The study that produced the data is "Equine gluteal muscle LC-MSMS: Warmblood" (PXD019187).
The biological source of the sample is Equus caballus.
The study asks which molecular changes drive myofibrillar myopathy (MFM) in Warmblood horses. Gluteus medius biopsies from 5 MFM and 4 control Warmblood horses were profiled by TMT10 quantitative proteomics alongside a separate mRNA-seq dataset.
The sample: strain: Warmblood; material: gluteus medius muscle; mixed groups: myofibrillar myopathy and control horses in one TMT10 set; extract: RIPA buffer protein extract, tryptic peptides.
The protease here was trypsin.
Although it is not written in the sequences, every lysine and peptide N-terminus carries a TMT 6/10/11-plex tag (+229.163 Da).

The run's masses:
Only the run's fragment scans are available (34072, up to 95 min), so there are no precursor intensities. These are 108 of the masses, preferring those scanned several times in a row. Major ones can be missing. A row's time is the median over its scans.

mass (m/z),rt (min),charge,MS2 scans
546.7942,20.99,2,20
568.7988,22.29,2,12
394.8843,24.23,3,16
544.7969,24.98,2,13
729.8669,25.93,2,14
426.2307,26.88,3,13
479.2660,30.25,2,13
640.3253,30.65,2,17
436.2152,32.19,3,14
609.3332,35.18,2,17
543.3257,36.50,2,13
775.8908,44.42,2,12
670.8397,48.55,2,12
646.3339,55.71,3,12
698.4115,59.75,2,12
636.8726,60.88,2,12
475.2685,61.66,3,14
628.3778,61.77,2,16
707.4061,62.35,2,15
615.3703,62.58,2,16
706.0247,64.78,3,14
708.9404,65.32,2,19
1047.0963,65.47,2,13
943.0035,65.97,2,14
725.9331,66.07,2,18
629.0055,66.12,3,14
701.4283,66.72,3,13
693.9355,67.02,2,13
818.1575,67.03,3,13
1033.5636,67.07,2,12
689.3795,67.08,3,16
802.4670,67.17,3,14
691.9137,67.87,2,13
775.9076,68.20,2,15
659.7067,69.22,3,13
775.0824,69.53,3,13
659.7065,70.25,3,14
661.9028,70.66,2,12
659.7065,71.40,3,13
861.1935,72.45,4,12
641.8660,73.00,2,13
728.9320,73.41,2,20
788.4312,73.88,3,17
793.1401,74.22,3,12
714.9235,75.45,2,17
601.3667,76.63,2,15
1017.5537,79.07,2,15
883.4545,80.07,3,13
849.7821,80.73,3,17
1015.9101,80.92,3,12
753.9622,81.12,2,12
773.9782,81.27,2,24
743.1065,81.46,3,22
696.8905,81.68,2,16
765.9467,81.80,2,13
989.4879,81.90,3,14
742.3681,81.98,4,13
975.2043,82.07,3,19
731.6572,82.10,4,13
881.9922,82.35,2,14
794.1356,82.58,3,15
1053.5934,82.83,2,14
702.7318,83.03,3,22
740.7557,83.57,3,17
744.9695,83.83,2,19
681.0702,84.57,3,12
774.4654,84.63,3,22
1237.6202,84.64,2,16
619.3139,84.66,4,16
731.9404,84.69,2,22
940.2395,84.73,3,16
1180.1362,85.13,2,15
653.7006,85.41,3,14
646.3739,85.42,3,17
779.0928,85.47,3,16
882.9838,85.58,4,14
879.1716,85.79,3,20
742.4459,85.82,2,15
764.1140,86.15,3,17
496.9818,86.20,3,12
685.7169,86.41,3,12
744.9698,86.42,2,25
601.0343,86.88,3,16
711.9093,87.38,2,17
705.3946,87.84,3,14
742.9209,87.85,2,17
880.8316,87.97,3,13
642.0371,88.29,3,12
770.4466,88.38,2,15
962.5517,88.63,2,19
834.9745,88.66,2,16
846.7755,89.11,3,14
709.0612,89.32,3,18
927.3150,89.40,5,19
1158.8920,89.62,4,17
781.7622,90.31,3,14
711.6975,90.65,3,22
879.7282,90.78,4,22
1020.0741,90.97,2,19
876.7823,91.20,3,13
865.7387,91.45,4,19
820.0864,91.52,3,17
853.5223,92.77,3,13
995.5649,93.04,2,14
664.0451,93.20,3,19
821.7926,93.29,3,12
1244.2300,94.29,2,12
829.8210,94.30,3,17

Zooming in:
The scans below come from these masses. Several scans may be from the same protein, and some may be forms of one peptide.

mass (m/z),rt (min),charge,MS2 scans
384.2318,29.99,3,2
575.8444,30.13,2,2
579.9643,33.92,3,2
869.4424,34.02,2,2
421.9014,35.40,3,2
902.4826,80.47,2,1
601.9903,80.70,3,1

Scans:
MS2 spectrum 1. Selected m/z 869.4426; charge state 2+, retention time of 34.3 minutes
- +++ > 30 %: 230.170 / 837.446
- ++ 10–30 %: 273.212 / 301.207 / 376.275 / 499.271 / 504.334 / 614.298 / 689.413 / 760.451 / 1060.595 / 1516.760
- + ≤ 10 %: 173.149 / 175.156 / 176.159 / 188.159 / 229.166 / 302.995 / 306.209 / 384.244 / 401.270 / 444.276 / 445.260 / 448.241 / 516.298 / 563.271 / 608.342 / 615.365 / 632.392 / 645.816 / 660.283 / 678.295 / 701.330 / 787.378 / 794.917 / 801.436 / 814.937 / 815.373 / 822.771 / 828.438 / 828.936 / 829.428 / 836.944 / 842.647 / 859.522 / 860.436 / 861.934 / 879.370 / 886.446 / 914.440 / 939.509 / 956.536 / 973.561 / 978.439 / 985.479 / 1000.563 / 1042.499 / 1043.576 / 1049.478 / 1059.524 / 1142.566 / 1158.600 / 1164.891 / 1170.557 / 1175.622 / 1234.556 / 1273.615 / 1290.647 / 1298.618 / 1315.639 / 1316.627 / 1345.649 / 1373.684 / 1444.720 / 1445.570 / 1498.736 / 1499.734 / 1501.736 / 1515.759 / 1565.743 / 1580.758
Ions assigned: 376.275 is y1 +K, 504.334 is y2 +Q, 632.392 is y3 +Q, 689.413 is y4 +G, 760.451 is y5 +A, 859.522 is y6 +V, 973.561 is y7 +N, 1060.595 is y8 +S, 1175.622 is y9 +D, 1290.647 is y10 +D, 301.207 is b1 +A, 448.241 is b2 +M(ox), 563.271 is b3 +D, 678.295 is b4 +D, 879.370 is b6 +SN, 978.439 is b7 +V, 1049.478 is b8 +A, 1234.556 is b10 +GQ, 615.365 is y3-NH3, 956.536 is y7-NH3, 1043.576 is y8-NH3, 1158.600 is y9-NH3, 1273.615 is y10-NH3, 1373.684 is y11-CH4SO, 384.244 is b2-CH4SO, 499.271 is b3-CH4SO, 614.298 is b4-CH4SO, 660.283 is b4-H2O, 701.330 is b5-CH4SO, 815.373 is b6-CH4SO, 914.440 is b7-CH4SO, 985.479 is b8-CH4SO, 1042.499 is b9-CH4SO, 1170.557 is b10-CH4SO, 1298.618 is b11-CH4SO, 273.212 is a1, 837.446 is precursor-CH4SO++, 860.436 is precursor-H2O++, 230.170 is cleaved tag
Plausible peptides:
1. AM(ox)DDSNVAGQQK (prob. 99%)
From: Carnitine O-acetyltransferase (CRAT, A0A3Q2HIU6)

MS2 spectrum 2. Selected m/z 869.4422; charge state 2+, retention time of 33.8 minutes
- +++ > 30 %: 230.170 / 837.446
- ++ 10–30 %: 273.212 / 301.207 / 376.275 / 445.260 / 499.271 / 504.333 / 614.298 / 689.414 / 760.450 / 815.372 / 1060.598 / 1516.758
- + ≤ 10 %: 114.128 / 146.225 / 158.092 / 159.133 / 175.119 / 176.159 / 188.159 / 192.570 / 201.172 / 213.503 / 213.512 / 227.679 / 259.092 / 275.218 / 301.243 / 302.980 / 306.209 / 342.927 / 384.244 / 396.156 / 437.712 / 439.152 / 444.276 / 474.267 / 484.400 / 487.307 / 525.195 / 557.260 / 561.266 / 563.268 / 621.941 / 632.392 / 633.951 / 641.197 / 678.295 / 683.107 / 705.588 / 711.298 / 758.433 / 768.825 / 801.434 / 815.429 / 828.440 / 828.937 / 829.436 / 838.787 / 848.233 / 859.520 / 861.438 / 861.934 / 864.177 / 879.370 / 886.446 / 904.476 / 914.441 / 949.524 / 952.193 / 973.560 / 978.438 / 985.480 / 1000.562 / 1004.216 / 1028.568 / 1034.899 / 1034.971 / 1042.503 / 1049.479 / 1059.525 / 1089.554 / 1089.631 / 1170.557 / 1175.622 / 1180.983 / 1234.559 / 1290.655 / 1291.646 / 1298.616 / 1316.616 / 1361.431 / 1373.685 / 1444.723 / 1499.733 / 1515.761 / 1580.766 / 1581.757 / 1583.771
Same precursor as scan 1. The peaks in common include scan 1's y3, y4, y5, y6, y7, y8, y9 and y10.
Ions assigned: 376.275 is y1 +K, 504.333 is y2 +Q, 632.392 is y3 +Q, 689.414 is y4 +G, 760.450 is y5 +A, 859.520 is y6 +V, 973.560 is y7 +N, 1060.598 is y8 +S, 1175.622 is y9 +D, 1290.655 is y10 +D, 301.207 is b1 +A, 563.268 is b3 +M(ox)D, 678.295 is b4 +D, 879.370 is b6 +SN, 978.438 is b7 +V, 1049.479 is b8 +A, 1234.559 is b10 +GQ, 487.307 is y2-NH3, 1373.685 is y11-CH4SO, 384.244 is b2-CH4SO, 499.271 is b3-CH4SO, 614.298 is b4-CH4SO, 815.372 is b6-CH4SO, 914.441 is b7-CH4SO, 985.480 is b8-CH4SO, 1042.503 is b9-CH4SO, 1170.557 is b10-CH4SO, 1298.616 is b11-CH4SO, 273.212 is a1, 837.446 is precursor-CH4SO++, 230.170 is cleaved tag
Plausible peptides:
1. AM(ox)DDSNVAGQQK (prob. 99%)
From: Carnitine O-acetyltransferase (CRAT, A0A3Q2HIU6)

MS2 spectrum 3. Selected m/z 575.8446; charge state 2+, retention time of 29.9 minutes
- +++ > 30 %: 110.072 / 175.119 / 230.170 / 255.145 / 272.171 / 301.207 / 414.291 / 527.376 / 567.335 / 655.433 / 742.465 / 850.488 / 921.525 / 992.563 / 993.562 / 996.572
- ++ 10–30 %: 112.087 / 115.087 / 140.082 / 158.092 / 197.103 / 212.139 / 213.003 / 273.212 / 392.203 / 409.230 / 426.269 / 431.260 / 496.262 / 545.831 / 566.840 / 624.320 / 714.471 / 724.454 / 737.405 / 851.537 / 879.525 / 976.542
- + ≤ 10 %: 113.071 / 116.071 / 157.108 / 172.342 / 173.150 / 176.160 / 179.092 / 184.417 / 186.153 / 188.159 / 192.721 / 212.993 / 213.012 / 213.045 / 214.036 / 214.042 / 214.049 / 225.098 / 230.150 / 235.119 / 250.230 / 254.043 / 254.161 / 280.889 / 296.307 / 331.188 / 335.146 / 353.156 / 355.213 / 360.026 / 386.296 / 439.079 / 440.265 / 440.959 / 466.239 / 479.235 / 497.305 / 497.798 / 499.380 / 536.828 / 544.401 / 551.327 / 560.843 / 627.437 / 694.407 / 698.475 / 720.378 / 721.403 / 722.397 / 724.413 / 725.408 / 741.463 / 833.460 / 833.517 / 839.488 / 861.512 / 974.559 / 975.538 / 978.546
Ions assigned: 175.119 is y1 +R, 272.171 is y2 +P, 409.230 is y3 +H, 496.262 is y4 +S, 624.320 is y5 +Q, 737.405 is y6 +L, 850.488 is y7 +L, 301.207 is b1 +A, 414.291 is b2 +L, 527.376 is b3 +L, 655.433 is b4 +Q, 742.465 is b5 +S, 879.525 is b6 +H, 440.265 is b6++, 157.108 is y1-H2O, 158.092 is y1-NH3, 254.161 is y2-H2O, 255.145 is y2-NH3, 392.203 is y3-NH3, 479.235 is y4-NH3, 720.378 is y6-NH3, 833.460 is y7-NH3, 724.454 is b5-H2O, 861.512 is b6-H2O, 431.260 is b6-H2O++, 273.212 is a1, 386.296 is a2, 499.380 is a3, 627.437 is a4, 714.471 is a5, 566.840 is precursor-H2O++, 567.335 is precursor-NH3++, 197.103 is internal SH-CO, 225.098 is internal SH, 235.119 is internal HP, 335.146 is internal QSH-H2O, 353.156 is internal QSH, 466.239 is internal LQSH, 110.072 is H immonium, 112.087 is R-NH3 immonium, 230.170 is cleaved tag
Plausible peptides:
1. ALLQSHPR (prob. 99%)
From: Carnitine O-acetyltransferase (CRAT, A0A3Q2HIU6)

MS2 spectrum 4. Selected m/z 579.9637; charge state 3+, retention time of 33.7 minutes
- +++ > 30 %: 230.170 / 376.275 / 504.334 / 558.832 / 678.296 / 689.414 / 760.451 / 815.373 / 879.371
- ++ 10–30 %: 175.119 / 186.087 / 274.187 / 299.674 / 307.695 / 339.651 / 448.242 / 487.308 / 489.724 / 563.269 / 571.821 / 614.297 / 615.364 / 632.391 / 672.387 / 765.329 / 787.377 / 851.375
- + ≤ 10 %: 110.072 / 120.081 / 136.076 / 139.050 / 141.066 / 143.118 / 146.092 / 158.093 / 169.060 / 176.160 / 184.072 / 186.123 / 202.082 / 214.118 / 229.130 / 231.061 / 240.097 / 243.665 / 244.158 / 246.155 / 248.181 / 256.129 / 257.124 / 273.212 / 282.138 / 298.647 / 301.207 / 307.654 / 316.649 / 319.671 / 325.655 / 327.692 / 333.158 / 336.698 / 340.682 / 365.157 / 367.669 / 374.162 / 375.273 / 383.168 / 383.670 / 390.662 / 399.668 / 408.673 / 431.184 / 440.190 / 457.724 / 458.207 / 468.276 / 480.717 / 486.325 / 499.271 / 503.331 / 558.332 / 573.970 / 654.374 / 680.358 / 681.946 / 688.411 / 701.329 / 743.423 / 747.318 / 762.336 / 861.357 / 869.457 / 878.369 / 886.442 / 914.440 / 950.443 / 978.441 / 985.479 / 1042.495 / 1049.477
The same neutral mass as scan 2, in a different charge state and at about the same time. Shared peaks include that scan's b6, b7, b8, y1, y2, y3, y4 and y5.
Ions assigned: 376.275 is y1 +K, 504.334 is y2 +Q, 632.391 is y3 +Q, 689.414 is y4 +G, 760.451 is y5 +A, 301.207 is b1 +A, 448.242 is b2 +M(ox), 563.269 is b3 +D, 678.296 is b4 +D, 765.329 is b5 +S, 879.371 is b6 +N, 978.441 is b7 +V, 1049.477 is b8 +A, 486.325 is y2-H2O, 487.308 is y2-NH3, 244.158 is y2-NH3++, 615.364 is y3-NH3, 672.387 is y4-NH3, 336.698 is y4-NH3++, 743.423 is y5-NH3, 499.271 is b3-CH4SO, 614.297 is b4-CH4SO, 701.329 is b5-CH4SO, 747.318 is b5-H2O, 815.373 is b6-CH4SO, 861.357 is b6-H2O, 914.440 is b7-CH4SO, 985.479 is b8-CH4SO, 1042.495 is b9-CH4SO, 273.212 is a1, 851.375 is a6, 950.443 is a7, 158.093 is internal GQ-CO, 184.072 is internal SN-H2O, 186.087 is internal GQ, 186.123 is internal NV-CO, 202.082 is internal SN, 214.118 is internal NV, 229.130 is internal QQ-CO, 231.061 is internal DD, 257.124 is internal QQ, 230.170 is cleaved tag
Plausible peptides:
1. AM(ox)DDSNVAGQQK (prob. 99%)
From: Carnitine O-acetyltransferase (CRAT, A0A3Q2HIU6)

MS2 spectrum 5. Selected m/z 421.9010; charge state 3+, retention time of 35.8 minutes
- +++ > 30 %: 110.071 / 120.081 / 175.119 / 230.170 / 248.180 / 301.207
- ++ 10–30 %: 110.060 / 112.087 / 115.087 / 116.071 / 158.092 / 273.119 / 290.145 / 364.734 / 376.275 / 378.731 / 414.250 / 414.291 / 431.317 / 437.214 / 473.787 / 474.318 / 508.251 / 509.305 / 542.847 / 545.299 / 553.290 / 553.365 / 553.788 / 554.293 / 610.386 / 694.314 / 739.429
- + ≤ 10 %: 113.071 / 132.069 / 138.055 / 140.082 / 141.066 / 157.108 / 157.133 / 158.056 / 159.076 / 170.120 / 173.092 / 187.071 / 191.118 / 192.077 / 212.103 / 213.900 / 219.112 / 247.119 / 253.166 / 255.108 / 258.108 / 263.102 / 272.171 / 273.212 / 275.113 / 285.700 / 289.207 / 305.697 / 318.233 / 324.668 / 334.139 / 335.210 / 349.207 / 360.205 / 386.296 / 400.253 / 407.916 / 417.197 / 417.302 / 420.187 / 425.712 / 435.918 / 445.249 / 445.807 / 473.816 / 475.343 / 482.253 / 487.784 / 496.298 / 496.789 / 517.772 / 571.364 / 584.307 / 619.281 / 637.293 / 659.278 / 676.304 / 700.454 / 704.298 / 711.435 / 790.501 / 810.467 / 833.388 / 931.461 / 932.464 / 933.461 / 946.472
Ions assigned: 175.119 is y1 +R, 290.145 is y2 +D, 437.214 is y3 +F, 219.112 is y3++, 508.251 is y4 +A, 637.293 is y5 +E, 694.314 is y6 +G, 425.712 is y7++ +R, 482.253 is y8++ +I, 301.207 is b1 +A, 414.291 is b2 +I, 285.700 is b3++ +R, 378.731 is b5++ +GE, 414.250 is b6++ +A, 487.784 is b7++ +F, 545.299 is b8++ +D, 157.108 is y1-H2O, 158.092 is y1-NH3, 273.119 is y2-NH3, 420.187 is y3-NH3, 619.281 is y5-H2O, 676.304 is y6-H2O, 833.388 is y7-NH3, 417.197 is y7-NH3++, 946.472 is y8-NH3, 553.365 is b3-NH3, 610.386 is b4-NH3, 305.697 is b4-NH3++, 739.429 is b5-NH3, 810.467 is b6-NH3, 273.212 is a1, 386.296 is a2, 159.076 is internal GE-CO, 187.071 is internal GE, 258.108 is internal GEA, 263.102 is internal FD, 334.139 is internal AFD, 112.087 is R-NH3 immonium, 120.081 is F immonium, 230.170 is cleaved tag
Plausible peptides:
1. AIRGEAFDR (prob. 99%)
From: Carnitine O-acetyltransferase (CRAT, A0A3Q2HIU6)

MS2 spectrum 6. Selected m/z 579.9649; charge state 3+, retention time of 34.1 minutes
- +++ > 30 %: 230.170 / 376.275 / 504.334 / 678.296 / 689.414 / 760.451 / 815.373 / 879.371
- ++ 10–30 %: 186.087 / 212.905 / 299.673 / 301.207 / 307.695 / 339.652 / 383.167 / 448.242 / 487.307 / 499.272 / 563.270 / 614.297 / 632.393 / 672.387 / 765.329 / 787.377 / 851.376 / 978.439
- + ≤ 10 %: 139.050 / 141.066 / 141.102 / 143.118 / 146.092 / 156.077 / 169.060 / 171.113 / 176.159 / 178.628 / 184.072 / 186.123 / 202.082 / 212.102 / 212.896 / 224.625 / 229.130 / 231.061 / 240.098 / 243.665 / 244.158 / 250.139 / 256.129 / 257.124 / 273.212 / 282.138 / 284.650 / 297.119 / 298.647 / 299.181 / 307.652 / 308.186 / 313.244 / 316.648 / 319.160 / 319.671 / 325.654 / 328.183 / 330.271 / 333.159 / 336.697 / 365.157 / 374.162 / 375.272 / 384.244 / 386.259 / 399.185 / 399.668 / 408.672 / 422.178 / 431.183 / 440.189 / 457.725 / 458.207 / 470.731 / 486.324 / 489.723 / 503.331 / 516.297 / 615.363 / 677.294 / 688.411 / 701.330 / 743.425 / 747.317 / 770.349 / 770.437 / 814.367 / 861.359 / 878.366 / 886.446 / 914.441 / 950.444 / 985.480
The same neutral mass as scan 1, in a different charge state and at about the same time. Recurring here: that scan's b4, b6, b7, y1, y2, y3, y4 and y5.
Ions assigned: 376.275 is y1 +K, 504.334 is y2 +Q, 632.393 is y3 +Q, 689.414 is y4 +G, 760.451 is y5 +A, 301.207 is b1 +A, 448.242 is b2 +M(ox), 563.270 is b3 +D, 678.296 is b4 +D, 765.329 is b5 +S, 879.371 is b6 +N, 978.439 is b7 +V, 486.324 is y2-H2O, 487.307 is y2-NH3, 244.158 is y2-NH3++, 615.363 is y3-NH3, 308.186 is y3-NH3++, 672.387 is y4-NH3, 336.697 is y4-NH3++, 743.425 is y5-NH3, 384.244 is b2-CH4SO, 499.272 is b3-CH4SO, 614.297 is b4-CH4SO, 701.330 is b5-CH4SO, 747.317 is b5-H2O, 815.373 is b6-CH4SO, 861.359 is b6-H2O, 914.441 is b7-CH4SO, 985.480 is b8-CH4SO, 273.212 is a1, 851.376 is a6, 950.444 is a7, 143.118 is internal VA-CO, 171.113 is internal VA, 184.072 is internal SN-H2O, 186.087 is internal GQ, 202.082 is internal SN, 229.130 is internal QQ-CO, 231.061 is internal DD, 257.124 is internal QQ, 230.170 is cleaved tag
Plausible peptides:
1. AM(ox)DDSNVAGQQK (prob. 99%)
From: Carnitine O-acetyltransferase (CRAT, A0A3Q2HIU6)

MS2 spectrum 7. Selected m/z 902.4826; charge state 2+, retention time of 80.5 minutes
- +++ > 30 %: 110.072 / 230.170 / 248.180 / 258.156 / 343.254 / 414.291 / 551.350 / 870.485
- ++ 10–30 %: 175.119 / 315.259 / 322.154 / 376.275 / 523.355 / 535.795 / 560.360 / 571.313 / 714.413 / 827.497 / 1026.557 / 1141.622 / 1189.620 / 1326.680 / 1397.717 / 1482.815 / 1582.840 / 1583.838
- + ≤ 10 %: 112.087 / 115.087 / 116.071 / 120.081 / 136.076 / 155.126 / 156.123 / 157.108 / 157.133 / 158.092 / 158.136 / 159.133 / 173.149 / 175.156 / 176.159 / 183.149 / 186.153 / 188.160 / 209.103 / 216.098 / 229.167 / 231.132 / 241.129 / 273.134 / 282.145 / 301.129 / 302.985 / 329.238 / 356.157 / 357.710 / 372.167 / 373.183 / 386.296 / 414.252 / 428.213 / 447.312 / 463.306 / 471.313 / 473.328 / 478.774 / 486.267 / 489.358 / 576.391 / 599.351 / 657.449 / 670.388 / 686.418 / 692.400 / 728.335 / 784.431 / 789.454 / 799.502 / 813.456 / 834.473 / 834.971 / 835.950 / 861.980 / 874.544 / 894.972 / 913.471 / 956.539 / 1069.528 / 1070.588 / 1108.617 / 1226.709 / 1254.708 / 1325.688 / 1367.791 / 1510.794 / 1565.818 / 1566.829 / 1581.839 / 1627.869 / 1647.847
Ions assigned: 175.119 is y1 +R, 322.154 is y2 +M(ox), 343.254 is b1 +L, 414.291 is b2 +A, 551.350 is b3 +H, 714.413 is b4 +Y, 827.497 is b5 +L, 956.539 is b6 +E, 478.774 is b6++, 1070.588 is b7 +N, 535.795 is b7++, 1141.622 is b8 +A, 571.313 is b8++, 1254.708 is b9 +L, 1367.791 is b10 +L, 1482.815 is b11 +D, 157.108 is y1-H2O, 158.092 is y1-NH3, 258.156 is y2-CH4SO, 373.183 is y3-CH4SO, 486.267 is y4-CH4SO, 599.351 is y5-CH4SO, 670.388 is y6-CH4SO, 784.431 is y7-CH4SO, 913.471 is y8-CH4SO, 1026.557 is y9-CH4SO, 1189.620 is y10-CH4SO, 1326.680 is y11-CH4SO, 1397.717 is y12-CH4SO, 315.259 is a1, 386.296 is a2, 523.355 is a3, 686.418 is a4, 799.502 is a5, 1226.709 is a9, 870.485 is precursor-CH4SO++, 372.167 is internal AHY, 428.213 is internal LENA, 110.072 is H immonium, 112.087 is R-NH3 immonium, 136.076 is Y immonium, 230.170 is cleaved tag
Plausible peptides:
1. LAHYLENALLDM(ox)R (prob. 99%)
From: Carnitine O-acetyltransferase (CRAT, A0A3Q2HIU6)

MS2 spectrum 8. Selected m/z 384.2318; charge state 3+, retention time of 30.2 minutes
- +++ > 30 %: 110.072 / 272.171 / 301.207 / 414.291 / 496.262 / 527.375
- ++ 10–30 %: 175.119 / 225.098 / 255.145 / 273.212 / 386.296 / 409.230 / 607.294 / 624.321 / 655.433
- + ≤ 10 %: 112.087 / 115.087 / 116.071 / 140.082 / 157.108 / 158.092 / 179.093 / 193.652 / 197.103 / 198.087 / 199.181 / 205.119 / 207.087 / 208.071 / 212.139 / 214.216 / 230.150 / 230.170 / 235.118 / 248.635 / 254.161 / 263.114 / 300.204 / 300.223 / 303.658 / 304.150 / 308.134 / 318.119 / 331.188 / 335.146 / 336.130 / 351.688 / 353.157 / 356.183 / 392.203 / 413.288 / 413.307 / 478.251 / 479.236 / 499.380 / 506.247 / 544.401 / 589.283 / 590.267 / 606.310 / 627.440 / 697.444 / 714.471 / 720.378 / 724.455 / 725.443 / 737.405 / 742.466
Same neutral mass as scan 3, in a different charge state and at about the same time. Shared peaks include scan 3's b4, b5, y1, y2, y3, y4, y5 and y6.
Ions assigned: 175.119 is y1 +R, 272.171 is y2 +P, 409.230 is y3 +H, 205.119 is y3++, 496.262 is y4 +S, 248.635 is y4++, 624.321 is y5 +Q, 737.405 is y6 +L, 301.207 is b1 +A, 414.291 is b2 +L, 527.375 is b3 +L, 655.433 is b4 +Q, 742.466 is b5 +S, 157.108 is y1-H2O, 158.092 is y1-NH3, 254.161 is y2-H2O, 255.145 is y2-NH3, 392.203 is y3-NH3, 478.251 is y4-H2O, 479.236 is y4-NH3, 606.310 is y5-H2O, 607.294 is y5-NH3, 303.658 is y5-H2O++, 304.150 is y5-NH3++, 720.378 is y6-NH3, 724.455 is b5-H2O, 725.443 is b5-NH3, 273.212 is a1, 386.296 is a2, 499.380 is a3, 627.440 is a4, 714.471 is a5, 197.103 is internal SH-CO, 207.087 is internal SH-H2O, 225.098 is internal SH, 235.118 is internal HP, 335.146 is internal QSH-H2O, 353.157 is internal QSH, 110.072 is H immonium, 112.087 is R-NH3 immonium, 230.170 is cleaved tag
Plausible peptides:
1. ALLQSHPR (prob. 99%)
From: Carnitine O-acetyltransferase (CRAT, A0A3Q2HIU6)

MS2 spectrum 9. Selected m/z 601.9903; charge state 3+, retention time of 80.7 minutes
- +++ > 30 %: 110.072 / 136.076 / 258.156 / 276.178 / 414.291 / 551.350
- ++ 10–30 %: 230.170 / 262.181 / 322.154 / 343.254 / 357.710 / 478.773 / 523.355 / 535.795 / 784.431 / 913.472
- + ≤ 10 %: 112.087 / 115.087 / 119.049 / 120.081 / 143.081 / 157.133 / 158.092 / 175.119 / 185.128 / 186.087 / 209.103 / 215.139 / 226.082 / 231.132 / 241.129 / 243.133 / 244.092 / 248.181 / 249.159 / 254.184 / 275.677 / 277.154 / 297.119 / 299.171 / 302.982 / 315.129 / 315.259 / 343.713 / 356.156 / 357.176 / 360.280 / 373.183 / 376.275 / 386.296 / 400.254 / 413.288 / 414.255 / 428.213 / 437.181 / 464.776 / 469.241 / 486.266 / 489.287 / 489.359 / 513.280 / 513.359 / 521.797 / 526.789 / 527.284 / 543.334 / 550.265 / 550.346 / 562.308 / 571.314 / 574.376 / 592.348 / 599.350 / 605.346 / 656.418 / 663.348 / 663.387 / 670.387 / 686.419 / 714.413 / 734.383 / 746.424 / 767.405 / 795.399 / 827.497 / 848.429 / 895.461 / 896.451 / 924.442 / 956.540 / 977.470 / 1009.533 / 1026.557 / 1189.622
The same neutral mass as scan 7, in a different charge state and at about the same time. The peaks in common include scan 7's b4, b5, b6, b6++, b7++, b8++, y1 and y2.
Ions assigned: 175.119 is y1 +R, 322.154 is y2 +M(ox), 437.181 is y3 +D, 550.265 is y4 +L, 663.348 is y5 +L, 734.383 is y6 +A, 848.429 is y7 +N, 977.470 is y8 +E, 343.254 is b1 +L, 414.291 is b2 +A, 551.350 is b3 +H, 276.178 is b3++, 714.413 is b4 +Y, 357.710 is b4++, 827.497 is b5 +L, 414.255 is b5++, 956.540 is b6 +E, 478.773 is b6++, 535.795 is b7++ +N, 571.314 is b8++ +A, 158.092 is y1-NH3, 258.156 is y2-CH4SO, 373.183 is y3-CH4SO, 486.266 is y4-CH4SO, 599.350 is y5-CH4SO, 670.387 is y6-CH4SO, 784.431 is y7-CH4SO, 913.472 is y8-CH4SO, 1026.557 is y9-CH4SO, 1189.622 is y10-CH4SO, 526.789 is b7-H2O++, 527.284 is b7-NH3++, 562.308 is b8-H2O++, 315.259 is a1, 386.296 is a2, 523.355 is a3, 686.419 is a4, 157.133 is internal AL-CO, 185.128 is internal AL, 186.087 is internal NA, 209.103 is internal AH, 215.139 is internal LE-CO, 226.082 is internal EN-H2O, 243.133 is internal LE, 244.092 is internal EN, 249.159 is internal YL-CO, 277.154 is internal YL, 297.119 is internal ENA-H2O, 299.171 is internal NAL, 315.129 is internal ENA, 357.176 is internal LEN, 428.213 is internal LENA, 110.072 is H immonium, 112.087 is R-NH3 immonium, 136.076 is Y immonium, 230.170 is cleaved tag
Plausible peptides:
1. LAHYLENALLDM(ox)R (prob. 99%)
From: Carnitine O-acetyltransferase (CRAT, A0A3Q2HIU6)

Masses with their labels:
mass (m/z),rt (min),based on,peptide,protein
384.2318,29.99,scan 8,ALLQSHPR,CRAT
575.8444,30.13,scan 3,ALLQSHPR,CRAT
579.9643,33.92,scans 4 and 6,AM(ox)DDSNVAGQQK,CRAT
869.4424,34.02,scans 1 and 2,AM(ox)DDSNVAGQQK,CRAT
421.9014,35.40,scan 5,AIRGEAFDR,CRAT
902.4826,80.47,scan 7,LAHYLENALLDM(ox)R,CRAT
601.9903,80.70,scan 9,LAHYLENALLDM(ox)R,CRAT

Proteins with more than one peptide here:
- Scans 1, 2, 3, 4, 5, 6, 7, 8 and 9: 4 peptides of Carnitine O-acetyltransferase (CRAT, A0A3Q2HIU6). These scans cover residues 483-494, 512-520 and 605-625 of its 628 residues.